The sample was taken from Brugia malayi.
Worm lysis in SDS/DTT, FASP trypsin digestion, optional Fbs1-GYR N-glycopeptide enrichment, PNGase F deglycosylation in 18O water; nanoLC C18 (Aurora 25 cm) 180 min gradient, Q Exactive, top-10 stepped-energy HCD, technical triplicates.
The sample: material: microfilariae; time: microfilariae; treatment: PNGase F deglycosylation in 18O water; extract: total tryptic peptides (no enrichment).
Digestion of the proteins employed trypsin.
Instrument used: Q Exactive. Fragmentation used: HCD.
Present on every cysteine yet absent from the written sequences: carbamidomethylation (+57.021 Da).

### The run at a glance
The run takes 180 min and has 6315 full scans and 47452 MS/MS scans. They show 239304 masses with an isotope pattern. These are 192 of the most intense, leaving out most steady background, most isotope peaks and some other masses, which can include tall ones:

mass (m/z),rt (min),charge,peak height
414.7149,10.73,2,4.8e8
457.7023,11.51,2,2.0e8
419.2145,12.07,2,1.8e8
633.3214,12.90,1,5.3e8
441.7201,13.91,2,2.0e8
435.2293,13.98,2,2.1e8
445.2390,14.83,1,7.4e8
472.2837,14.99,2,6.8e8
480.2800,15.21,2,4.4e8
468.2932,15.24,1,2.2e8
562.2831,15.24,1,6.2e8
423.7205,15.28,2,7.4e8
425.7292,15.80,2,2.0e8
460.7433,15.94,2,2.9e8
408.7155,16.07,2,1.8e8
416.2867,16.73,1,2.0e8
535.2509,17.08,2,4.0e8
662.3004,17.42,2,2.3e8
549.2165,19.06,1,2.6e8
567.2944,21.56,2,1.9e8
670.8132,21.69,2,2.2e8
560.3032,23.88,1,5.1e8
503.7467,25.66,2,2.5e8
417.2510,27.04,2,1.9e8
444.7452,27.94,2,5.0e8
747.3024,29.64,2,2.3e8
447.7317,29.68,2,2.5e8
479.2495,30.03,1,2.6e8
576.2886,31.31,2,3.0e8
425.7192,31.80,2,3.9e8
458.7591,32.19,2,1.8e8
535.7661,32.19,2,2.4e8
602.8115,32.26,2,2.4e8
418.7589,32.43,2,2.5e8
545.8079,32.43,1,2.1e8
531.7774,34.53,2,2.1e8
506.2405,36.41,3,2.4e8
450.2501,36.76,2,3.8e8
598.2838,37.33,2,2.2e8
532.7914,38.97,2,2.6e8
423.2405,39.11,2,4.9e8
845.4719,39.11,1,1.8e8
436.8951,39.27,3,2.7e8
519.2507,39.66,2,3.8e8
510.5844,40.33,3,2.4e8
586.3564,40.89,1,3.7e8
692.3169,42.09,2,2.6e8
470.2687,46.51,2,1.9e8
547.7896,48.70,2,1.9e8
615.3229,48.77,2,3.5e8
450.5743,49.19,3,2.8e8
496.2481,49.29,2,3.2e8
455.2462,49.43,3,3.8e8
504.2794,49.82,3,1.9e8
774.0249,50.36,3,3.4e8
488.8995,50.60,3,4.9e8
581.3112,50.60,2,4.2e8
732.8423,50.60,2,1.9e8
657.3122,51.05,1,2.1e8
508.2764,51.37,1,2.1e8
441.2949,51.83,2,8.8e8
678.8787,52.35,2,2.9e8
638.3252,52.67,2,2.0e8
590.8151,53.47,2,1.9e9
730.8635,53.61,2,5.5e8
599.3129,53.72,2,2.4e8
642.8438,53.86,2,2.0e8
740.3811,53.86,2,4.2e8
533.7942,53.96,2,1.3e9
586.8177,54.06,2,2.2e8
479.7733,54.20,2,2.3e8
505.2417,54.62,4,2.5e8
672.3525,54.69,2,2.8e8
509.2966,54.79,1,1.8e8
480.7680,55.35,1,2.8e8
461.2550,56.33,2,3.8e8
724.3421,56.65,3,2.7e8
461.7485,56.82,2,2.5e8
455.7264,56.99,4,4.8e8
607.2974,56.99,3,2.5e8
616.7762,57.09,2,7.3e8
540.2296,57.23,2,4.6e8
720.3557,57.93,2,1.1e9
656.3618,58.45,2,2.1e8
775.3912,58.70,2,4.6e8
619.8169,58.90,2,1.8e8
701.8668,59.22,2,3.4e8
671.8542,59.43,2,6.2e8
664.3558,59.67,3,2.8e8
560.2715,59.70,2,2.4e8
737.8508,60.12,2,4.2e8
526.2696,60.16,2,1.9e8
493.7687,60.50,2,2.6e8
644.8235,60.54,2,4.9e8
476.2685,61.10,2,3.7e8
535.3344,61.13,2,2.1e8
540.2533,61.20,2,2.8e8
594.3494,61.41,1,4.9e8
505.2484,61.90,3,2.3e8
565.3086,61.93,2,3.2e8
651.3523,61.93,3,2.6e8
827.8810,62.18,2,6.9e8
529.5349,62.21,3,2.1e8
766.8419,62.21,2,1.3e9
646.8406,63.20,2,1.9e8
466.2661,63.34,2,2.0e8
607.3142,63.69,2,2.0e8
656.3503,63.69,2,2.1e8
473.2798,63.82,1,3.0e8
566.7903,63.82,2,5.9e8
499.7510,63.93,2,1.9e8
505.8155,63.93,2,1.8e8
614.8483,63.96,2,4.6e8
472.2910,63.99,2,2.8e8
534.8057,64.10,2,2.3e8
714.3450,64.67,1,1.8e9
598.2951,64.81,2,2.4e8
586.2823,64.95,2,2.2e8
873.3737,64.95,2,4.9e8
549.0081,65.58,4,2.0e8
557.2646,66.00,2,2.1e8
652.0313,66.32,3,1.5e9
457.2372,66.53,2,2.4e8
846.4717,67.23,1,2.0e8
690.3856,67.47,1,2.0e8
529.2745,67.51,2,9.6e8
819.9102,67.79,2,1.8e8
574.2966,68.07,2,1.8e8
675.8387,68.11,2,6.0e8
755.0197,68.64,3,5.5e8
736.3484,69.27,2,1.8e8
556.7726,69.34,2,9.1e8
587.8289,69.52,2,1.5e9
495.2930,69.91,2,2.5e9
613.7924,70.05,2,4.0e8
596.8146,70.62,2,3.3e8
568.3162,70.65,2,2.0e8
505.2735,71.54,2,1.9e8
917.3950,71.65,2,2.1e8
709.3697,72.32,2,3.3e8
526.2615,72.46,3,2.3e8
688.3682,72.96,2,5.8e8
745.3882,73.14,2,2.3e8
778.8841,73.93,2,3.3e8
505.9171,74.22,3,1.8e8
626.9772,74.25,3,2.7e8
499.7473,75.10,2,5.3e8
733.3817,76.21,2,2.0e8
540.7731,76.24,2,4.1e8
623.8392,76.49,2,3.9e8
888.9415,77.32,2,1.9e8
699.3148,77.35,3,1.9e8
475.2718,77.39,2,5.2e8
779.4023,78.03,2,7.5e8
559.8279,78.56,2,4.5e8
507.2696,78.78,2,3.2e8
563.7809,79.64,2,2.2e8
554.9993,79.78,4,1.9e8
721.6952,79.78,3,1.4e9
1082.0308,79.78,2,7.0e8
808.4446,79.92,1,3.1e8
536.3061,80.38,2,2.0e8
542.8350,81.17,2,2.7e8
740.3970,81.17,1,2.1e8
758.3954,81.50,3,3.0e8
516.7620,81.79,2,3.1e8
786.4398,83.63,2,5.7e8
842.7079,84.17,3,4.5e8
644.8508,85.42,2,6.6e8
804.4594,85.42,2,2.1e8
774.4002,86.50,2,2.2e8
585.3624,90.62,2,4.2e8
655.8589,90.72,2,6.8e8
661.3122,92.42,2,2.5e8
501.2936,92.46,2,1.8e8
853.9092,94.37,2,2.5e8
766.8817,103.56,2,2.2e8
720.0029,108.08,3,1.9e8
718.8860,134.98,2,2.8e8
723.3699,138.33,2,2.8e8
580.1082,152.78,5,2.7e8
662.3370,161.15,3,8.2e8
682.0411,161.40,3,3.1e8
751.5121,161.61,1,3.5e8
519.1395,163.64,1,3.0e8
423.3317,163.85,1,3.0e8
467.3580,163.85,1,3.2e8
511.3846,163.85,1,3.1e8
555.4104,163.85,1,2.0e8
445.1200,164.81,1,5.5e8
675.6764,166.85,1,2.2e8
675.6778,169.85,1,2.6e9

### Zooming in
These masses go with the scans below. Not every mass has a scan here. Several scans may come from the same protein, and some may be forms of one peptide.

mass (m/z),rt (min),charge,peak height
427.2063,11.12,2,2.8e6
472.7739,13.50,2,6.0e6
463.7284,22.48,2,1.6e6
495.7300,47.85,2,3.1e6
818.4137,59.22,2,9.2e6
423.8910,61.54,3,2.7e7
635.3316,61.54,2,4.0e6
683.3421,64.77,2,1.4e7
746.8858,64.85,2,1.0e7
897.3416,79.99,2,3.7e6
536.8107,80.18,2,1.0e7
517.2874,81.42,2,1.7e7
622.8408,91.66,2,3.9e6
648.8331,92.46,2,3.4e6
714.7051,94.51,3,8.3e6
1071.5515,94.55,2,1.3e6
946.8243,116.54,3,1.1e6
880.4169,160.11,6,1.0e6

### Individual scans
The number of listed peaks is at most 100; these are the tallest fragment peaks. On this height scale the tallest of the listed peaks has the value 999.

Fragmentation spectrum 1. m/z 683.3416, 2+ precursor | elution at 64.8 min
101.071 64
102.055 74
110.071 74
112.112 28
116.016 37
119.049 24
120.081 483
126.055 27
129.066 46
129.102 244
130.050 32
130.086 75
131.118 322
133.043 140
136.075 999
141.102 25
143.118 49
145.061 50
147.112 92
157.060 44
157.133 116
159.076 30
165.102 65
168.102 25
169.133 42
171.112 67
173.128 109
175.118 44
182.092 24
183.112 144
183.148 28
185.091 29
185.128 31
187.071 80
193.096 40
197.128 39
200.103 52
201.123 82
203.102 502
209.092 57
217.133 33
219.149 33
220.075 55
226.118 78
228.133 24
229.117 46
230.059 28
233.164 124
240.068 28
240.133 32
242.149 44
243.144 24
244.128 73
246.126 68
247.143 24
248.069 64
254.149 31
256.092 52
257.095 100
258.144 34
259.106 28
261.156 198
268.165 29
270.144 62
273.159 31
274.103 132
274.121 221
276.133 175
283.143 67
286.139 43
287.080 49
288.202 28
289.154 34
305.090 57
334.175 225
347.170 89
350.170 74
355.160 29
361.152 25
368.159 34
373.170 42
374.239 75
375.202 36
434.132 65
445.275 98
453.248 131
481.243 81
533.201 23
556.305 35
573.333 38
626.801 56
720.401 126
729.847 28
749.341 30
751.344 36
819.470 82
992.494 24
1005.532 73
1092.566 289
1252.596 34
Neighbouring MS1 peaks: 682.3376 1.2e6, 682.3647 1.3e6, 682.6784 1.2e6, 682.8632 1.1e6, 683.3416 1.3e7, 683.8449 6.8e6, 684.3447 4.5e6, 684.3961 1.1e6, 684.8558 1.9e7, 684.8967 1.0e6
Fragment annotation:
m/z 101.071: imm(Q)
m/z 102.055: imm(E)
m/z 120.081: imm(F)
m/z 129.102: y1-H2O
m/z 130.086: y1-NH3
m/z 133.043: imm(C(cam))
m/z 147.112: y1
m/z 243.144: y2-H2O
m/z 244.128: y2-NH3
m/z 246.126: a2
m/z 256.092: internal-SGE-H2O
m/z 261.156: y2
m/z 274.103: internal-SGE
m/z 274.121: b2
m/z 286.139: internal-GEV
m/z 287.080: internal-CSG-H2O
m/z 305.090: internal-CSG
m/z 347.170: internal-FQA
m/z 361.152: b3
m/z 373.170: internal-SGEV
m/z 374.239: y3
m/z 375.202: internal-VFQ
m/z 434.132: internal-CSGE
m/z 445.275: y4
m/z 556.305: y5-NH3
m/z 573.333: y5
m/z 626.801: y11(2+)
m/z 720.401: y6
m/z 819.470: y7
m/z 1005.532: y9
m/z 1092.566: y10
m/z 1252.596: y11
Candidate sequences:
  ICSGEVFQALNK: 90%

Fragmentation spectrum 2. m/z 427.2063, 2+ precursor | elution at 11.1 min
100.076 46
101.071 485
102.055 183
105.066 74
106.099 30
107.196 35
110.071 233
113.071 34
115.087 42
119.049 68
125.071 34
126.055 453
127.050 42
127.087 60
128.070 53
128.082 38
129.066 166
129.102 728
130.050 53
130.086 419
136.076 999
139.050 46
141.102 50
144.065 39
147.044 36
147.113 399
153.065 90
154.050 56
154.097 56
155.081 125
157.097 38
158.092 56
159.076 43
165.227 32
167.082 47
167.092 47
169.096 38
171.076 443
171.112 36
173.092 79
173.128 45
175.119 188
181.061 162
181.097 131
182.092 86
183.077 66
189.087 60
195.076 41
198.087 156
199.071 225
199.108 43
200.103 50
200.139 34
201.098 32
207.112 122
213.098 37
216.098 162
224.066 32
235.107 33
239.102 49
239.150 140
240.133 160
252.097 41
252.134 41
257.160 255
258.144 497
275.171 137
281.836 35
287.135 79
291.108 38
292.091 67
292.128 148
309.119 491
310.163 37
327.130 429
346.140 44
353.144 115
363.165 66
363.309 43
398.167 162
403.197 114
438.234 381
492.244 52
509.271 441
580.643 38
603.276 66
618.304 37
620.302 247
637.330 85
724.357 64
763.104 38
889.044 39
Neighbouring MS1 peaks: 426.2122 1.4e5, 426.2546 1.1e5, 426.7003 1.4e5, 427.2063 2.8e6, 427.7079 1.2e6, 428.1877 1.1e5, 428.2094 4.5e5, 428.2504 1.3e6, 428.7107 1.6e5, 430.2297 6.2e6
Fragment annotation:
m/z 101.071: imm(Q)
m/z 102.055: a1
m/z 129.102: y1-H2O
m/z 130.086: y1-NH3
m/z 136.076: imm(Y)
m/z 147.113: y1
m/z 189.087: a2
m/z 199.071: b2-H2O
m/z 257.160: y2-H2O
m/z 258.144: y2-NH3
m/z 275.171: y2
m/z 287.135: internal-SQA
m/z 327.130: b3-H2O
m/z 363.165: internal-QAY
m/z 398.167: b4-H2O
m/z 438.234: y3
m/z 492.244: y4-NH3
m/z 509.271: y4
m/z 620.302: y5-NH3
m/z 637.330: y5
m/z 724.357: y6
Candidate sequences:
  ESQAYQK: 99%

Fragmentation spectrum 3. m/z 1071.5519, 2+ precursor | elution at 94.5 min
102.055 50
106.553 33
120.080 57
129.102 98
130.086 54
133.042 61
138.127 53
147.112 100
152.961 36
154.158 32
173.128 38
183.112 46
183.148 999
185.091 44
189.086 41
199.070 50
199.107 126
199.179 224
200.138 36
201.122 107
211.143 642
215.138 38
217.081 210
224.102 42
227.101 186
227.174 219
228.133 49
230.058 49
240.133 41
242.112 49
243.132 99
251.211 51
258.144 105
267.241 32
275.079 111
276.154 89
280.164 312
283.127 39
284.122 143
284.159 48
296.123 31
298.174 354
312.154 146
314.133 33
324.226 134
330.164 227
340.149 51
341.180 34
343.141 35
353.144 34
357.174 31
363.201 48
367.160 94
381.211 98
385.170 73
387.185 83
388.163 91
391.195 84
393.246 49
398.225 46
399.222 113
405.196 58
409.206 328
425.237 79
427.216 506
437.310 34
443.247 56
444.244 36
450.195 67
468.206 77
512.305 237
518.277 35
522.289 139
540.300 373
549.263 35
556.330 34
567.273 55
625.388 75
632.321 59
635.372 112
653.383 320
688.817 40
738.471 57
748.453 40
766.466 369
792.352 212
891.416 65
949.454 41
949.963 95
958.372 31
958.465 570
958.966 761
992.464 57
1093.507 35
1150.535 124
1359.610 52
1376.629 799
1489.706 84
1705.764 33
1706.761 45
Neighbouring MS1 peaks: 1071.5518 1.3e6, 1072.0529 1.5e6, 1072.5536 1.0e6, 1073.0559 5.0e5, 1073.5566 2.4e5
Fragment annotation:
m/z 102.055: imm(E)
m/z 129.102: y1-H2O
m/z 130.086: y1-NH3
m/z 133.042: imm(C(cam))
m/z 147.112: y1
m/z 199.179: a2
m/z 227.174: b2
m/z 258.144: y2-H2O
m/z 276.154: y2
m/z 280.164: internal-PLS-H2O
m/z 284.122: internal-PEG
m/z 298.174: internal-PLS
m/z 312.154: internal-LSE-H2O
m/z 324.226: b3
m/z 330.164: internal-LSE
m/z 357.174: internal-NLE
m/z 385.170: internal-PEGT
m/z 387.185: y3-H2O
m/z 388.163: internal-CNL
m/z 405.196: y3
m/z 427.216: internal-PLSE
m/z 437.310: b4
m/z 443.247: internal-LSEL
m/z 518.277: y4
m/z 540.300: internal-PLSEL
m/z 625.388: a6
m/z 632.321: y5
m/z 635.372: b6-H2O
m/z 653.383: b6
m/z 688.817: y12(2+)
m/z 738.471: a7
m/z 748.453: b7-H2O
m/z 766.466: b7
m/z 792.352: y6
m/z 891.416: y7
m/z 949.454: y17-H2O(2+)
m/z 958.465: y17(2+)
m/z 958.966: y17(2+) iso1
m/z 992.464: y8
m/z 1093.507: y9
m/z 1150.535: y10
m/z 1359.610: y12-NH3
m/z 1376.629: y12
m/z 1489.706: y13
Candidate sequences:
  ILPLSELPEGTTVCNLEEK: 99%

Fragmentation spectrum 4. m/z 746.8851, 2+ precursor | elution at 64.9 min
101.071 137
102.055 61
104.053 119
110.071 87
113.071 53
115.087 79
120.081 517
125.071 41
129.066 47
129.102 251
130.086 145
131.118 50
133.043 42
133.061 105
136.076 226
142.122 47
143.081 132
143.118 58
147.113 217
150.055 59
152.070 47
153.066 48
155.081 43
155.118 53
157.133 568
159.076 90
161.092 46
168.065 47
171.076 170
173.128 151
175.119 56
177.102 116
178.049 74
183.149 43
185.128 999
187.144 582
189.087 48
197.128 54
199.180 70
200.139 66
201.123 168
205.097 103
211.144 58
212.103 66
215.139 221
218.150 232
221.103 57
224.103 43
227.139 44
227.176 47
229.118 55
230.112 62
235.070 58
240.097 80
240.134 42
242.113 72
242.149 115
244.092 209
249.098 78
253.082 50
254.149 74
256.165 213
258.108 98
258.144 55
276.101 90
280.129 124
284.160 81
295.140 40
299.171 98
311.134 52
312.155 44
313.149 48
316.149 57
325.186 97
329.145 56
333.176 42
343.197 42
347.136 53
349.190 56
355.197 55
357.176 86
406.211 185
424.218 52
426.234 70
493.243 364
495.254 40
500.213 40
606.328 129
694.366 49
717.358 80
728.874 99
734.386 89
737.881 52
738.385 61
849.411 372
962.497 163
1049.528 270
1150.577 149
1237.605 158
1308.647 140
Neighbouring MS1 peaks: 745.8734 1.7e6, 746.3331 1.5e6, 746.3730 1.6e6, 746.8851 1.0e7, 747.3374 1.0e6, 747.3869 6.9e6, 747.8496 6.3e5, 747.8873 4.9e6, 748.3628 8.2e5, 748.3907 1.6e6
Fragment annotation:
m/z 101.071: imm(Q)
m/z 104.053: imm(M)
m/z 115.087: internal-AA-CO
m/z 129.102: y1-H2O
m/z 130.086: y1-NH3
m/z 143.081: internal-AA
m/z 147.113: y1
m/z 157.133: a2
m/z 159.076: internal-AS
m/z 161.092: internal-ST-CO
m/z 171.076: internal-ST-H2O
m/z 185.128: b2
m/z 189.087: internal-ST
m/z 200.139: y2-H2O
m/z 201.123: y2-NH3
m/z 212.103: internal-AAS-H2O
m/z 218.150: y2
m/z 229.118: internal-ID
m/z 230.112: internal-AAS
m/z 240.134: internal-ISG-H2O
m/z 242.149: internal-QI
m/z 244.092: internal-DQ
m/z 256.165: b3
m/z 258.144: internal-ISG
m/z 276.101: internal-SGM
m/z 316.149: internal-SID
m/z 325.186: b4-H2O
m/z 343.197: b4
m/z 347.136: internal-SGMA
m/z 349.190: y3
m/z 357.176: internal-IDQ
m/z 406.211: y4
m/z 426.234: b5-H2O
m/z 493.243: y5
m/z 606.328: y6
m/z 717.358: y7-NH3
m/z 734.386: y7
m/z 737.881: p-H2O(2+)
m/z 738.385: p-H2O(2+) iso1
m/z 849.411: y8
m/z 962.497: y9
m/z 1049.528: y10
m/z 1150.577: y11
m/z 1237.605: y12
m/z 1308.647: y13
Candidate sequences:
  IAASTSIDQISGMAK: 99%

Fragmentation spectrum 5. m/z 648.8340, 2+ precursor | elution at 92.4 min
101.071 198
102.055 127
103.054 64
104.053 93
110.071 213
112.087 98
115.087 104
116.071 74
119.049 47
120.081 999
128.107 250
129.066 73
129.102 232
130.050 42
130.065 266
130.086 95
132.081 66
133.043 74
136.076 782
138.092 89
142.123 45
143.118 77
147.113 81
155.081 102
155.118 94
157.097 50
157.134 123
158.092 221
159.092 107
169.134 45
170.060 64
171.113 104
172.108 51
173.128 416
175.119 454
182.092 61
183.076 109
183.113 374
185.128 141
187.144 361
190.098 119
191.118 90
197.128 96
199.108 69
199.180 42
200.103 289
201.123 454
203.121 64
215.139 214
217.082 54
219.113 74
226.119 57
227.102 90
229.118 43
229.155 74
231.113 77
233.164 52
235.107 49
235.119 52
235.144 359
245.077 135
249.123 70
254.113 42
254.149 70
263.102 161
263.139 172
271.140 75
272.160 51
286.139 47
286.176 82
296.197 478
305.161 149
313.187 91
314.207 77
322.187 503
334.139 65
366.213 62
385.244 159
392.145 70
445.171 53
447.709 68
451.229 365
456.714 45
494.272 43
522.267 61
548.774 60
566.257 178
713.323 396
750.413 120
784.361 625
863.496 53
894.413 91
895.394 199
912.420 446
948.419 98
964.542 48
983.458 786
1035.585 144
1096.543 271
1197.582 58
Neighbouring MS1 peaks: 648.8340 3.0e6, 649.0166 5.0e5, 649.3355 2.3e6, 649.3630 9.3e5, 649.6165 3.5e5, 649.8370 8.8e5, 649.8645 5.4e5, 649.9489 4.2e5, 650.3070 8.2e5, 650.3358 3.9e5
Fragment annotation:
m/z 101.071: imm(Q)
m/z 102.055: imm(E)
m/z 112.087: imm(R-NH3)
m/z 120.081: imm(F)
m/z 157.134: internal-IA-CO
m/z 158.092: y1-NH3
m/z 172.108: internal-AQ-CO
m/z 173.128: a2
m/z 175.119: y1
m/z 183.113: b2-H2O
m/z 185.128: internal-IA
m/z 187.144: internal-TI-CO
m/z 191.118: internal-AF-CO
m/z 197.128: internal-TI-H2O
m/z 200.103: internal-AQ
m/z 201.123: b2
m/z 215.139: internal-TI
m/z 217.082: internal-DE-CO
m/z 219.113: internal-AF
m/z 235.107: internal-FD-CO
m/z 245.077: internal-DE
m/z 263.102: internal-FD
m/z 271.140: internal-AQA
m/z 286.176: internal-TIA
m/z 296.197: b3-H2O
m/z 305.161: y2-NH3
m/z 313.187: internal-IAQ
m/z 314.207: b3
m/z 322.187: y2
m/z 334.139: internal-AFD
m/z 385.244: b4
m/z 392.145: internal-FDE
m/z 447.709: y7-H2O(2+)
m/z 451.229: y3
m/z 456.714: y7(2+)
m/z 548.774: y9(2+)
m/z 566.257: y4
m/z 713.323: y5
m/z 784.361: y6
m/z 894.413: y7-H2O
m/z 895.394: y7-NH3
m/z 912.420: y7
m/z 983.458: y8
m/z 1096.543: y9
m/z 1197.582: y10
Candidate sequences:
  VTIAQAFDEFR: 99%

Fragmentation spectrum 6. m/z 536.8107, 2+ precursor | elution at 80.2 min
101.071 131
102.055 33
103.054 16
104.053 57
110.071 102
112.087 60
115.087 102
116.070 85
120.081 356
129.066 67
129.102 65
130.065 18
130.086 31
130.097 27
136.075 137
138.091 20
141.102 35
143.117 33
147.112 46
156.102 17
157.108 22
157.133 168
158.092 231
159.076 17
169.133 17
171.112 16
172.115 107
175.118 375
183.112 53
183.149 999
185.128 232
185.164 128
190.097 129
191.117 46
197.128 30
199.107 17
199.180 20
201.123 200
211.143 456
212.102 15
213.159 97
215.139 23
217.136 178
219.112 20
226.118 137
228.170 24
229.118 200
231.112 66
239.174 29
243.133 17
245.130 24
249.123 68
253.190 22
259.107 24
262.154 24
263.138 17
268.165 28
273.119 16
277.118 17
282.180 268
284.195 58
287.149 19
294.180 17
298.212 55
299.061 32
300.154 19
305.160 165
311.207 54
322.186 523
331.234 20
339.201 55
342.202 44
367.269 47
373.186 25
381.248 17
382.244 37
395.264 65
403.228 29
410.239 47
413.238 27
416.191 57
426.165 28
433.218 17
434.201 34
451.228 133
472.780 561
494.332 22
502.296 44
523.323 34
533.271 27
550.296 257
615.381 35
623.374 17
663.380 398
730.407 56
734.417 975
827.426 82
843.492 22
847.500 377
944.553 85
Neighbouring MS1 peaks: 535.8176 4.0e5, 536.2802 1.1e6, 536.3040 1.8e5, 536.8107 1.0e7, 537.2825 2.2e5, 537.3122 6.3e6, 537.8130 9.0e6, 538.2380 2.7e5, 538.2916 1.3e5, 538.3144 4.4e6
Fragment annotation:
m/z 101.071: a2
m/z 102.055: imm(E)
m/z 112.087: imm(R-NH3)
m/z 120.081: imm(F)
m/z 129.066: b2
m/z 157.108: y1-H2O
m/z 157.133: internal-LA-CO
m/z 158.092: y1-NH3
m/z 175.118: y1
m/z 183.149: internal-PL-CO
m/z 185.128: internal-LA
m/z 185.164: internal-LV-CO
m/z 211.143: internal-PL
m/z 213.159: internal-LV
m/z 226.118: b3
m/z 249.123: internal-EF-CO
m/z 259.107: internal-EF-H2O
m/z 277.118: internal-EF
m/z 282.180: internal-APL
m/z 284.195: internal-ALV
m/z 298.212: internal-LAL
m/z 305.160: y2-NH3
m/z 311.207: a4
m/z 322.186: y2
m/z 339.201: b4
m/z 382.244: a5
m/z 395.264: internal-PLAL
m/z 410.239: b5
m/z 413.238: internal-ALVE
m/z 433.218: y3-H2O
m/z 434.201: y3-NH3
m/z 451.228: y3
m/z 472.780: y8(2+)
m/z 494.332: internal-PLALV
m/z 523.323: b6
m/z 533.271: y4-NH3
m/z 550.296: y4
m/z 623.374: internal-PLALVE
m/z 663.380: y5
m/z 734.417: y6
m/z 847.500: y7
m/z 944.553: y8
Candidate sequences:
  GAPLALVEFR: 99%
Further peaks fit a co-eluting peptide: EVIDLVLDR, 2+, precursor 536.31. Ions: b2 229.118, b3 342.202, y3 403.228, y4 502.296, y5 615.381, y6 730.407, y7 843.492

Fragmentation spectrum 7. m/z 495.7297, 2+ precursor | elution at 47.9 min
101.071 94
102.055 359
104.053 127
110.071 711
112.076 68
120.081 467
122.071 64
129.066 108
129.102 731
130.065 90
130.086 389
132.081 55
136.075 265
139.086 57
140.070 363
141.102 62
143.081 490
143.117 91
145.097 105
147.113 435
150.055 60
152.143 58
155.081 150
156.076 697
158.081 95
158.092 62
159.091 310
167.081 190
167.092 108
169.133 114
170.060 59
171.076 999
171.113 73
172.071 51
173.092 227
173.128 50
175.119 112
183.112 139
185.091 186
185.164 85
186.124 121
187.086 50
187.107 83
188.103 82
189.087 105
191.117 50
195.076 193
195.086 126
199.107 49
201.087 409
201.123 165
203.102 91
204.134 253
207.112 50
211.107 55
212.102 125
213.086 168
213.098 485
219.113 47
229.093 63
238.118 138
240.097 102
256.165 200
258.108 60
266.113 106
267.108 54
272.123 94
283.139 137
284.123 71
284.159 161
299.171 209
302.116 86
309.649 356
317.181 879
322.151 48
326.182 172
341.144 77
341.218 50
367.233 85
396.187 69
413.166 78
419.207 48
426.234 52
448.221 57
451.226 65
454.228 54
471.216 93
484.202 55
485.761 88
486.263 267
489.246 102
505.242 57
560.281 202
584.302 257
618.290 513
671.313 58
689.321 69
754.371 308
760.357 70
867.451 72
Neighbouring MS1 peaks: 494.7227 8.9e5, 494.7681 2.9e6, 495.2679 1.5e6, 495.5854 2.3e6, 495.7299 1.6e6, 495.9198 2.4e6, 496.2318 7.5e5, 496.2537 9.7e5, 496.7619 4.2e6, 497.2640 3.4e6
Fragment annotation: none made
Candidate sequences: unassigned

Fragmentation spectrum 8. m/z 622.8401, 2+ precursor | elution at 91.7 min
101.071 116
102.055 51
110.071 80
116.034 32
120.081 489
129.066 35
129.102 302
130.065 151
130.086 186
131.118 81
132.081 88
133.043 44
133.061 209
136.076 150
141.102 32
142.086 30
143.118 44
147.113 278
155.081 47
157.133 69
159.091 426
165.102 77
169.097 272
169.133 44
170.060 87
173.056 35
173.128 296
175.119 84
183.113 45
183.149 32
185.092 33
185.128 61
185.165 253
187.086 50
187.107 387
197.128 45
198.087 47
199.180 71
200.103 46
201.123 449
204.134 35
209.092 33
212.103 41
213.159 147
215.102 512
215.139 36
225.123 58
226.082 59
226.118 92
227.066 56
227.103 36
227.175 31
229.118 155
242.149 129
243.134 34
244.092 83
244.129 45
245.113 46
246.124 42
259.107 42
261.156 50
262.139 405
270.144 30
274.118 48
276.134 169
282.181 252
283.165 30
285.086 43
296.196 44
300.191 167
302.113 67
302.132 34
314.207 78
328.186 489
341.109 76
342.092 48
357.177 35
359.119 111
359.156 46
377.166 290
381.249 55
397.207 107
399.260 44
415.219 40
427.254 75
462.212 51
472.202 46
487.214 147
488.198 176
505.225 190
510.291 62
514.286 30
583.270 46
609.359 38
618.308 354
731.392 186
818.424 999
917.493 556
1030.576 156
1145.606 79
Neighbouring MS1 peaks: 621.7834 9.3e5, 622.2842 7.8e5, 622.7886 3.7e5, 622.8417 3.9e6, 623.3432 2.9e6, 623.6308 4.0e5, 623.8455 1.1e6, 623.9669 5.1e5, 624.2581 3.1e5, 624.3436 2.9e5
Fragment annotation:
m/z 101.071: imm(Q)
m/z 129.102: y1-H2O
m/z 130.086: y1-NH3
m/z 147.113: y1
m/z 173.128: internal-SL-CO
m/z 183.113: internal-SL-H2O
m/z 185.165: internal-IV-CO
m/z 187.107: a2
m/z 199.180: internal-LL-CO
m/z 201.123: internal-SL
m/z 213.159: internal-IV
m/z 215.102: b2
m/z 227.175: internal-LL
m/z 229.118: internal-DI
m/z 242.149: internal-LQ
m/z 244.092: internal-QD
m/z 244.129: y2-H2O
m/z 245.113: y2-NH3
m/z 262.139: y2
m/z 296.196: internal-SLL-H2O
m/z 300.191: a3
m/z 314.207: internal-SLL
m/z 328.186: b3
m/z 357.177: internal-LQD
m/z 359.119: internal-QDD
m/z 359.156: y3-H2O
m/z 377.166: y3
m/z 399.260: a4
m/z 415.219: internal-DIVS
m/z 427.254: b4
m/z 472.202: internal-LQDD
m/z 487.214: y4-H2O
m/z 488.198: y4-NH3
m/z 505.225: y4
m/z 514.286: b5
m/z 609.359: b6-H2O
m/z 618.308: y5
m/z 731.392: y6
m/z 818.424: y7
m/z 917.493: y8
m/z 1030.576: y9
m/z 1145.606: y10
Candidate sequences:
  VDIVSLLQDDK: 99%

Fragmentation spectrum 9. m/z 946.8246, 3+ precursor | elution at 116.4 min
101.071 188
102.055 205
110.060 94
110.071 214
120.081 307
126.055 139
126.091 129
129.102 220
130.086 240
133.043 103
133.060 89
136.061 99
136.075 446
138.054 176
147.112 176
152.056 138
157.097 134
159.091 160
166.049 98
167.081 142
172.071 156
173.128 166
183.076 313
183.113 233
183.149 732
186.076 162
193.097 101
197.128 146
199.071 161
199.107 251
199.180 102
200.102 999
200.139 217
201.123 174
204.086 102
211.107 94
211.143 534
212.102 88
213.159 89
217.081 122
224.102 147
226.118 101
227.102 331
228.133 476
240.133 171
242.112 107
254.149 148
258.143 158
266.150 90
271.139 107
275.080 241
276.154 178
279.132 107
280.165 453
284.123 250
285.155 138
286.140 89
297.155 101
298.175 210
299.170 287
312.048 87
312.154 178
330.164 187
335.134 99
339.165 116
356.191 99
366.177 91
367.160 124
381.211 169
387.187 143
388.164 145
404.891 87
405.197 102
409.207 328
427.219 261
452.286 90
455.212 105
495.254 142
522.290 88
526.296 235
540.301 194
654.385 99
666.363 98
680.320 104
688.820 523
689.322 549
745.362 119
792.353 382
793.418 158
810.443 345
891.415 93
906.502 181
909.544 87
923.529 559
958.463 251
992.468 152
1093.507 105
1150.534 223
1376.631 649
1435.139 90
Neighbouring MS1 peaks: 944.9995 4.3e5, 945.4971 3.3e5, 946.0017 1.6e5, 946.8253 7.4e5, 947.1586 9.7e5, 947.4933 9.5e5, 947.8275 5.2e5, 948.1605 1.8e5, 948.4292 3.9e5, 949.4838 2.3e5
Compared with scan 3, the neutral mass is about 696.36 Da heavier. Shared peaks include that scan's y6, y7, y8, y9, y10, y12, y12(2+) and y17(2+). Moved by the same mass: scan 3's b2 to 923.529 (b9 here).
Fragment annotation:
m/z 101.071: imm(Q)
m/z 102.055: imm(E)
m/z 129.102: y1-H2O
m/z 130.086: y1-NH3
m/z 133.043: imm(C(cam))
m/z 147.112: y1
m/z 183.076: b2-NH3
m/z 200.102: b2
m/z 258.143: y2-H2O
m/z 271.139: internal-VGN
m/z 276.154: y2
m/z 280.165: internal-PLS-H2O
m/z 284.123: internal-PEG
m/z 285.155: internal-QVG
m/z 298.175: internal-PLS
m/z 299.170: b3
m/z 312.154: internal-LSE-H2O
m/z 330.164: internal-LSE
m/z 356.191: internal-QVQ
m/z 387.187: y3-H2O
m/z 388.164: internal-CNL
m/z 405.197: y3
m/z 427.219: internal-PLSE
m/z 526.296: b5
m/z 540.301: internal-PLSEL
m/z 688.820: y12(2+)
m/z 689.322: y12(2+) iso1
m/z 745.362: y13(2+)
m/z 792.353: y6
m/z 793.418: b8-NH3
m/z 810.443: b8
m/z 891.415: y7
m/z 906.502: b9-NH3
m/z 923.529: b9
m/z 958.463: y17(2+)
m/z 992.468: y8
m/z 1093.507: y9
m/z 1150.534: y10
m/z 1376.631: y12
Candidate sequences:
  AQVQVGNILPLSELPEGTTVCNLEEK: 99%

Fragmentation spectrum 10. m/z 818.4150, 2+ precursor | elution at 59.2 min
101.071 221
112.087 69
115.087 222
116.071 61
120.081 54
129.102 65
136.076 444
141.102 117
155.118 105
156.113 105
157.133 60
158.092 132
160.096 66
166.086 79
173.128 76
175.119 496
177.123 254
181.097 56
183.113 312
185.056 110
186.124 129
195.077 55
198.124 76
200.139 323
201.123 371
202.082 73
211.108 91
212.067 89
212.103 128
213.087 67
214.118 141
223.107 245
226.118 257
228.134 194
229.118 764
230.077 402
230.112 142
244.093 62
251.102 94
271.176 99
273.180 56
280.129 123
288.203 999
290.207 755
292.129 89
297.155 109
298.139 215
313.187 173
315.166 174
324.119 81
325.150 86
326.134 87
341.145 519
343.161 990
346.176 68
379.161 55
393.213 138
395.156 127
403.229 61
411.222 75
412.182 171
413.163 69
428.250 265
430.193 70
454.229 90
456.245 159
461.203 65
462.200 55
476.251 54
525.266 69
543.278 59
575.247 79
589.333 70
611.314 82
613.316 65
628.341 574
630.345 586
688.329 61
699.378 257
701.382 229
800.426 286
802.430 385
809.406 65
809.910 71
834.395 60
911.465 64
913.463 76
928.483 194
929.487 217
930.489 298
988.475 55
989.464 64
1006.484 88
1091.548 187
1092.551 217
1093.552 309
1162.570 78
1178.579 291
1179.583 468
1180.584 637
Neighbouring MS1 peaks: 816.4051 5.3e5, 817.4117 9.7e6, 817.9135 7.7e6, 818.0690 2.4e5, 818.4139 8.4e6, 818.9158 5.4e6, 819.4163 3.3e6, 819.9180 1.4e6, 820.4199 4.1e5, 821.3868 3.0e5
Fragment annotation:
m/z 101.071: imm(Q)
m/z 112.087: imm(R-NH3)
m/z 136.076: imm(Y)
m/z 158.092: y1-NH3
m/z 175.119: y1
m/z 201.123: a2
m/z 211.108: b2-H2O
m/z 229.118: b2
m/z 271.176: y2-NH3
m/z 288.203: y2
m/z 297.155: internal-APQ
m/z 315.166: a3
m/z 325.150: b3-H2O
m/z 326.134: b3-NH3
m/z 341.145: internal-PQD
m/z 343.161: b3
m/z 379.161: internal-SYQ
m/z 403.229: y3
m/z 412.182: internal-APQD
m/z 428.250: a4
m/z 430.193: internal-DNIS
m/z 454.229: internal-PQDL
m/z 456.245: b4
m/z 525.266: b5-H2O
m/z 543.278: b5
m/z 611.314: y5-NH3
m/z 628.341: y5
m/z 688.329: b6-H2O
m/z 699.378: y6
m/z 800.426: y7
m/z 834.395: b7
m/z 911.465: y8-NH3
m/z 928.483: y8
m/z 929.487: y8 iso1
m/z 930.489: y8 iso2
m/z 988.475: b9-H2O
m/z 989.464: b9-NH3
m/z 1006.484: b9
m/z 1091.548: y9
m/z 1092.551: y9 iso1
m/z 1093.552: y9 iso2
m/z 1178.579: y10
m/z 1179.583: y10 iso1
m/z 1180.584: y10 iso2
Candidate sequences:
  IDNISYQTAPQDLR picked at isotope +2: 99%

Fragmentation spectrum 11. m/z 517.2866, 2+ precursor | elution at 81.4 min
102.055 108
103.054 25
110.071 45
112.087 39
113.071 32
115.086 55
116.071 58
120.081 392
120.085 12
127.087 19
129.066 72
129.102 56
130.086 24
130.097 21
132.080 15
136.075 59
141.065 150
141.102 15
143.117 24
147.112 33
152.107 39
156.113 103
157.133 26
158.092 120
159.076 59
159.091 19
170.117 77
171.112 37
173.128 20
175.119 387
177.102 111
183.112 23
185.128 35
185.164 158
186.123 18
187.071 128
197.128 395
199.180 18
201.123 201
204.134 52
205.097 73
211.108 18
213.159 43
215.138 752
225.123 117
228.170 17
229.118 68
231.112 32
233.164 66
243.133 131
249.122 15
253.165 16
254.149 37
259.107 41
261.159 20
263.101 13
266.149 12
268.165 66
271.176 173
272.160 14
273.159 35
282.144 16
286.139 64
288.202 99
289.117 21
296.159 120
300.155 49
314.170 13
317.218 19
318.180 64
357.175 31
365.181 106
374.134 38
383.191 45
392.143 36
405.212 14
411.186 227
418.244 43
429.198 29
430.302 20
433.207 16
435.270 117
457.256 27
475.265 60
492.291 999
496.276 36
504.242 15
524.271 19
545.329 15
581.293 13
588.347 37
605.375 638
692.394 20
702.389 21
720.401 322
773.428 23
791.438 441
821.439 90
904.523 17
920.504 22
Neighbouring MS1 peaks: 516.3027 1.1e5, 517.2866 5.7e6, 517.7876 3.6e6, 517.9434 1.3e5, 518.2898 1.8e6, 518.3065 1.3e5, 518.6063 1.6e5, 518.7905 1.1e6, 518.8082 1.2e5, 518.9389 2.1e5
Fragment annotation:
m/z 102.055: a1
m/z 112.087: imm(R-NH3)
m/z 120.081: imm(F)
m/z 143.117: internal-IG-CO
m/z 157.133: internal-LA-CO
m/z 158.092: y1-NH3
m/z 159.076: internal-AD-CO
m/z 171.112: internal-IG
m/z 175.119: y1
m/z 177.102: internal-GF-CO
m/z 185.128: internal-LA
m/z 187.071: internal-AD
m/z 201.123: internal-DI-CO
m/z 205.097: internal-GF
m/z 215.138: a2
m/z 225.123: b2-H2O
m/z 229.118: internal-DI
m/z 233.164: internal-FL-CO
m/z 243.133: b2
m/z 261.159: internal-FL
m/z 271.176: y2-NH3
m/z 286.139: internal-DIG
m/z 288.202: y2
m/z 296.159: b3-H2O
m/z 300.155: internal-LAD
m/z 314.170: b3
m/z 318.180: internal-IGF
m/z 357.175: internal-ADIG
m/z 411.186: b4-H2O
m/z 418.244: y3-NH3
m/z 429.198: b4
m/z 433.207: internal-DIGF
m/z 435.270: y3
m/z 475.265: y4-NH3
m/z 492.291: y4
m/z 524.271: b5-H2O
m/z 581.293: b6-H2O
m/z 588.347: y5-NH3
m/z 605.375: y5
m/z 702.389: y6-H2O
m/z 720.401: y6
m/z 773.428: y7-H2O
m/z 791.438: y7
m/z 904.523: y8
Candidate sequences:
  ELADIGFLR: 99%

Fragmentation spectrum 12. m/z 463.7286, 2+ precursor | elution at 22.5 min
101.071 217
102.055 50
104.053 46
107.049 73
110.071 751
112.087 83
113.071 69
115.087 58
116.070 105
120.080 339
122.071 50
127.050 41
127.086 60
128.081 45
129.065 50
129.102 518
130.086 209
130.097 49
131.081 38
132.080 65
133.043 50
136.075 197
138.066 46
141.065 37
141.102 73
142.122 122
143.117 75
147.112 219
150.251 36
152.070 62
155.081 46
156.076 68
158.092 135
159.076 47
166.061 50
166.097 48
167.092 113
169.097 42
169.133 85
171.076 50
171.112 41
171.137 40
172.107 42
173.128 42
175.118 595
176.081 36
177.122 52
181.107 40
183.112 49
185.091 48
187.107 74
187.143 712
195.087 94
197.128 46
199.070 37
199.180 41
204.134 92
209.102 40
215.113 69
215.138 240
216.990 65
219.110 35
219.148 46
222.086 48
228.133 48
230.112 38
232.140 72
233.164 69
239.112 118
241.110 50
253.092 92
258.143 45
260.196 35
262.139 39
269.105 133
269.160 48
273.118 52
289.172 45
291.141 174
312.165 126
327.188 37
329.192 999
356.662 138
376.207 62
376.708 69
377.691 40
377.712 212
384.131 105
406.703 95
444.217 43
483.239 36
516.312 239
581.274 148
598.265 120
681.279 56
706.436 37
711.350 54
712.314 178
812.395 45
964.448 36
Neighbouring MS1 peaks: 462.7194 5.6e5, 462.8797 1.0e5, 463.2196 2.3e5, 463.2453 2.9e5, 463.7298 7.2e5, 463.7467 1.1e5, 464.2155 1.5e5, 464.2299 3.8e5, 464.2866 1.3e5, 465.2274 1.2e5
Fragment annotation:
m/z 104.053: imm(M)
m/z 110.071: imm(H)
m/z 112.087: imm(R-NH3)
m/z 127.086: internal-PG-CO
m/z 155.081: internal-PG
m/z 158.092: y1-NH3
m/z 175.118: y1
m/z 187.143: a2
m/z 197.128: b2-H2O
m/z 215.113: y2-NH3
m/z 215.138: b2
m/z 232.140: y2
m/z 241.110: internal-MH-CO
m/z 253.092: internal-HD
m/z 269.105: internal-MH
m/z 291.141: y5(2+)
m/z 312.165: y3-NH3
m/z 329.192: y3
m/z 356.662: y6(2+)
m/z 384.131: internal-MHD
m/z 444.217: y4
m/z 483.239: b4
m/z 581.274: y5
m/z 598.265: b5
m/z 712.314: y6
Candidate sequences:
  TIMHDPGR: 99%

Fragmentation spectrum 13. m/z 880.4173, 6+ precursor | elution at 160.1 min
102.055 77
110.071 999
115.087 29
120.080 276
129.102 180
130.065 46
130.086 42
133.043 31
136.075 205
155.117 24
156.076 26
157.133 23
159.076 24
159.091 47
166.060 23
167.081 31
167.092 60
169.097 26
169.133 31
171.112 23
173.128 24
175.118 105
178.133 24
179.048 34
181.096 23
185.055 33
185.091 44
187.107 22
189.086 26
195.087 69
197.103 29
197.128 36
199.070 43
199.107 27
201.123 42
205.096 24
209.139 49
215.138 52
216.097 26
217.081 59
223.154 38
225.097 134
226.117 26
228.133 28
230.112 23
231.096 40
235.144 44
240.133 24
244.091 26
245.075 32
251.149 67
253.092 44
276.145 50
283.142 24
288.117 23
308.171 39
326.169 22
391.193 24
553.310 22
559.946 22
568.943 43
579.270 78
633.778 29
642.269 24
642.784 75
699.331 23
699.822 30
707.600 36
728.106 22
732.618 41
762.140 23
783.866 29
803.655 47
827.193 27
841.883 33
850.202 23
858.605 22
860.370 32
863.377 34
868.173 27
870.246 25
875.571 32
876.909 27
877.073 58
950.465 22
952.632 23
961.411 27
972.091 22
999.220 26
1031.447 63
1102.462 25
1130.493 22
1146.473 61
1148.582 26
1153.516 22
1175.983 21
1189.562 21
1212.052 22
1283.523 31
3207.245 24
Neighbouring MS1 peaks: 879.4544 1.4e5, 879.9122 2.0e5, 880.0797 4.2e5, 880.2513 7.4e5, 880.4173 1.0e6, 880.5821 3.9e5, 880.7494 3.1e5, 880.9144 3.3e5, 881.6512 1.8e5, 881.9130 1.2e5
Fragment annotation: none made
Candidate sequences: unidentified

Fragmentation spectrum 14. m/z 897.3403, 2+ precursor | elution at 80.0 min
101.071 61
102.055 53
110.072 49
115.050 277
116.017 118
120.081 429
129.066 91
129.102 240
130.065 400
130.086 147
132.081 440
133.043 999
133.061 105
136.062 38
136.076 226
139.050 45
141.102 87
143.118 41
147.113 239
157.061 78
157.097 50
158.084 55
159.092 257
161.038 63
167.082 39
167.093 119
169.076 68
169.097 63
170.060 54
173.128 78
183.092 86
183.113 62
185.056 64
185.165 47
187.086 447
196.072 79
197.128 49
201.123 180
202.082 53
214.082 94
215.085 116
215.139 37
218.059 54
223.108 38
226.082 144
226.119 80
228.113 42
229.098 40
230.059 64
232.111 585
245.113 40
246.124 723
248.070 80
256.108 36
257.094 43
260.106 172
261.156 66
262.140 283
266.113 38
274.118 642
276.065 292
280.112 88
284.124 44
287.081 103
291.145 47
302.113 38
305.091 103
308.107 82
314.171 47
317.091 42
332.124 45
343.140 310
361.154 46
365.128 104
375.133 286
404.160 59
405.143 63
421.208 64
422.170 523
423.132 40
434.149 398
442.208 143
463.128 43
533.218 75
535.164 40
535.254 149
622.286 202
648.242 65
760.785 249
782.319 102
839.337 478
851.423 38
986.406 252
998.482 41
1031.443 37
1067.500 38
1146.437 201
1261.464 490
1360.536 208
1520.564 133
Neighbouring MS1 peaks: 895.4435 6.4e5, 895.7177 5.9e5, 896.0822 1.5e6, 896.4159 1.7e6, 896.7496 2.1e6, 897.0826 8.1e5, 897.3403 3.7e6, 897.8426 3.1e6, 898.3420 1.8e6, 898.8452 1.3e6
Fragment annotation:
m/z 120.081: imm(F)
m/z 129.102: y1-H2O
m/z 130.086: y1-NH3
m/z 133.043: imm(C(cam))
m/z 147.113: y1
m/z 159.092: imm(W)
m/z 173.128: internal-SL-CO
m/z 183.113: internal-SL-H2O
m/z 201.123: internal-SL
m/z 218.059: internal-GC
m/z 230.059: internal-CS-H2O
m/z 232.111: internal-CV-CO
m/z 245.113: y2-NH3
m/z 246.124: a2
m/z 248.070: internal-CS
m/z 256.108: b2-H2O
m/z 260.106: internal-CV
m/z 262.140: y2
m/z 274.118: b2
m/z 276.065: internal-DC
m/z 280.112: internal-CF-CO
m/z 287.081: internal-GCS-H2O
m/z 305.091: internal-GCS
m/z 308.107: internal-CF
m/z 343.140: internal-CSL-H2O
m/z 361.154: internal-CSL
m/z 365.128: internal-CFG
m/z 375.133: internal-CVD
m/z 404.160: y3-H2O
m/z 405.143: y3-NH3
m/z 422.170: y3
m/z 423.132: internal-DCF
m/z 434.149: b3
m/z 533.218: b4
m/z 535.164: internal-CVDC
m/z 535.254: y4
m/z 622.286: y5
m/z 648.242: b5
m/z 760.785: y12(2+)
m/z 782.319: y6
m/z 839.337: y7
m/z 986.406: y8
m/z 1146.437: y9
m/z 1261.464: y10
m/z 1360.536: y11
m/z 1520.564: y12
Candidate sequences:
  SWCVDCFGCSLCDK: 99%

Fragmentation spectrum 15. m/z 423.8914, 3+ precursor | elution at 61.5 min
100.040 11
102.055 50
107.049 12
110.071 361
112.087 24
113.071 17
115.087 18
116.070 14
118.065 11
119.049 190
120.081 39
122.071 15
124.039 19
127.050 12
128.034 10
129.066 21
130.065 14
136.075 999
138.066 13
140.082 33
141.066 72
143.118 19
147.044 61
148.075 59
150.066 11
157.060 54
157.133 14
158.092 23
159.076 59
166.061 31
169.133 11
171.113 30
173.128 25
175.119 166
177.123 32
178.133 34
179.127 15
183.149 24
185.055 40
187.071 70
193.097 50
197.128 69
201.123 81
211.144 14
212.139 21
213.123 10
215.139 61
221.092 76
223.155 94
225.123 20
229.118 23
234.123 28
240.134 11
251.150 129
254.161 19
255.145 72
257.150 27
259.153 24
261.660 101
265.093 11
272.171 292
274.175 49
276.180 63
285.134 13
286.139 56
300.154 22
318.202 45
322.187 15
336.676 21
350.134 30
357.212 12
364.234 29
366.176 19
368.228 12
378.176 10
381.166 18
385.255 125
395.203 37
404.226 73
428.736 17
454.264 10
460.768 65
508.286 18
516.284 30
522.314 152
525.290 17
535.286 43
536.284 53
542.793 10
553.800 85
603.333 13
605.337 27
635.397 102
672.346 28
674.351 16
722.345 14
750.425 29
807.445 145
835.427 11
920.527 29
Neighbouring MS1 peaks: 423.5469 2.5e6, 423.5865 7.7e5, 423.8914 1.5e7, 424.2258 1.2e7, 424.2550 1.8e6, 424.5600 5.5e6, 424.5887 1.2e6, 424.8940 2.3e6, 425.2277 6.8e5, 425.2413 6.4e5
Fragment annotation:
m/z 102.055: imm(E)
m/z 110.071: imm(H)
m/z 112.087: imm(R-NH3)
m/z 136.075: imm(Y)
m/z 143.118: internal-IG-CO
m/z 158.092: y1-NH3
m/z 159.076: internal-GE-CO
m/z 171.113: internal-IG
m/z 175.119: y1
m/z 183.149: internal-IP-CO
m/z 187.071: internal-GE
m/z 193.097: a2
m/z 201.123: internal-DI-CO
m/z 211.144: internal-IP
m/z 221.092: b2
m/z 223.155: internal-IH-CO
m/z 229.118: internal-DI
m/z 251.150: internal-IH
m/z 254.161: y2-H2O
m/z 255.145: y2-NH3
m/z 261.660: y4(2+)
m/z 272.171: y2
m/z 286.139: internal-IGD
m/z 300.154: internal-GEI
m/z 318.202: y5(2+)
m/z 350.134: b3
m/z 364.234: internal-IHI
m/z 366.176: internal-DIH
m/z 368.228: y3-NH3
m/z 385.255: y3
m/z 404.226: y7(2+)
m/z 460.768: y8(2+)
m/z 516.284: y9-H2O(2+)
m/z 522.314: y4
m/z 525.290: y9(2+)
m/z 553.800: y10(2+)
m/z 635.397: y5
m/z 750.425: y6
m/z 807.445: y7
m/z 920.527: y8
Candidate sequences:
  YGEIGDIHIPR: 99%

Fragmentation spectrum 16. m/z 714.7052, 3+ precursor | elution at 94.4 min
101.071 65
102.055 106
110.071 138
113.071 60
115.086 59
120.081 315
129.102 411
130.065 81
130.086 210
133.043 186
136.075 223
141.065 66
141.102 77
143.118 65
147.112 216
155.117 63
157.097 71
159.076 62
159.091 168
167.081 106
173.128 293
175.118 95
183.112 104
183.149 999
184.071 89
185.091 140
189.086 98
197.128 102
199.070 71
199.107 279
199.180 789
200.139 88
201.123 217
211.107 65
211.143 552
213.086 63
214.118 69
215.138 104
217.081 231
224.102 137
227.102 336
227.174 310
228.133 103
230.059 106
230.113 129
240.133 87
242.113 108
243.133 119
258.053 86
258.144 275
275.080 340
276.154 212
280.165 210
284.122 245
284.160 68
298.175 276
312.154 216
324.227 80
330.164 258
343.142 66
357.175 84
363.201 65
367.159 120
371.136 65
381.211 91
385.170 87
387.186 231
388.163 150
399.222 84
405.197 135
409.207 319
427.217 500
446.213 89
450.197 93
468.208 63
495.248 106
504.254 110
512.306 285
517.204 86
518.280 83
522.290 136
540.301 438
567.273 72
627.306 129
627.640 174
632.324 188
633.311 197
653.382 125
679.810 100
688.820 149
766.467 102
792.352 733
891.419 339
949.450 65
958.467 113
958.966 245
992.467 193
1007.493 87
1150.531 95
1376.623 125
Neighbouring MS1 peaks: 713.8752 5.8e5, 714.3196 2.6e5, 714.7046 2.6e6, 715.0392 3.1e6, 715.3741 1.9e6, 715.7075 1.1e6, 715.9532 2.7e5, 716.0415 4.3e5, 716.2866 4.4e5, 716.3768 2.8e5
The same neutral mass as scan 3, in a different charge state and at about the same time. The peaks in common include that scan's y5, y6, y7, y8, y10, y12, y12(2+) and y17(2+).
Fragment annotation:
m/z 102.055: imm(E)
m/z 129.102: y1-H2O
m/z 130.086: y1-NH3
m/z 133.043: imm(C(cam))
m/z 147.112: y1
m/z 199.180: a2
m/z 227.174: b2
m/z 258.144: y2-H2O
m/z 276.154: y2
m/z 280.165: internal-PLS-H2O
m/z 284.122: internal-PEG
m/z 298.175: internal-PLS
m/z 312.154: internal-LSE-H2O
m/z 324.227: b3
m/z 330.164: internal-LSE
m/z 357.175: internal-NLE
m/z 385.170: internal-PEGT
m/z 387.186: y3-H2O
m/z 388.163: y6-NH3(2+)
m/z 405.197: y3
m/z 427.217: internal-PLSE
m/z 446.213: y7(2+)
m/z 517.204: internal-CNLE
m/z 518.280: y4
m/z 540.301: internal-PLSEL
m/z 632.324: y5
m/z 653.382: b6
m/z 679.810: y12-H2O(2+)
m/z 688.820: y12(2+)
m/z 766.467: b7
m/z 792.352: y6
m/z 891.419: y7
m/z 958.467: y17(2+)
m/z 958.966: y17(2+) iso1
m/z 992.467: y8
m/z 1150.531: y10
m/z 1376.623: y12
Candidate sequences:
  ILPLSELPEGTTVCNLEEK: 99%

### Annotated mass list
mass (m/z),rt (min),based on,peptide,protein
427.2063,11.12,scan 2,ESQAYQK,Bm3342 (A0A1P6BXG4)
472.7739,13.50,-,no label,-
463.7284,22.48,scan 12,TIMHDPGR,Bma-rpl-2
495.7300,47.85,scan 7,no label,-
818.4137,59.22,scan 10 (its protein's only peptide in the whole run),IDNISYQTAPQDLR picked at isotope +2,bma-rsp-4 (rests on one peptide)
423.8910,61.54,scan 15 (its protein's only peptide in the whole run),YGEIGDIHIPR,bma-rsp-4 (rests on one peptide)
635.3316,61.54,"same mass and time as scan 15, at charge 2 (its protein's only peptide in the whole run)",YGEIGDIHIPR,bma-rsp-4 (rests on one peptide)
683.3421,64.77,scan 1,ICSGEVFQALNK,Bma-unc-97
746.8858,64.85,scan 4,IAASTSIDQISGMAK,Bm3342 (A0A1P6BXG4)
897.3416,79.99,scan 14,SWCVDCFGCSLCDK,Bma-unc-97
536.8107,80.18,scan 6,GAPLALVEFR,Bma-rpl-2
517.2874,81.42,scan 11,ELADIGFLR,Bma-unc-97
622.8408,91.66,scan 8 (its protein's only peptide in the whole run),VDIVSLLQDDK,Bma-smk-1 (rests on one peptide)
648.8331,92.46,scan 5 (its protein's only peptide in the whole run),VTIAQAFDEFR,bma-nas-14 (rests on one peptide)
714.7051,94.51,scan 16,ILPLSELPEGTTVCNLEEK,Bma-rpl-2
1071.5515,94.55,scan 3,ILPLSELPEGTTVCNLEEK,Bma-rpl-2
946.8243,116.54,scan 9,AQVQVGNILPLSELPEGTTVCNLEEK,Bma-rpl-2
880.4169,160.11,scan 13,no label,-

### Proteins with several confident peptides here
- Scans 1, 11 and 14: 3 peptides of LIM domain-containing protein (Bma-unc-97, A0A0J9XMT5). These scans cover residues 116-124 and 272-297 of its 364 residues.
- Scans 2 and 4: 2 peptides of Bm3342 (Bm3342, A0A1P6BXG4). These scans cover residues 135-141 and 182-196 of its 217 residues.
- Scans 3, 6, 9, 12 and 16: 4 peptides of Large ribosomal subunit protein uL2 (Bma-rpl-2, A0A1U7F2U9). These scans cover residues 75-92 and 122-147 of its 288 residues.
- Scans 10 and 15: 2 peptides of BMA-RSP-4 (bma-rsp-4, A0A0H5RZN0). These scans cover residues 18-31 and 37-47 of its 204 residues.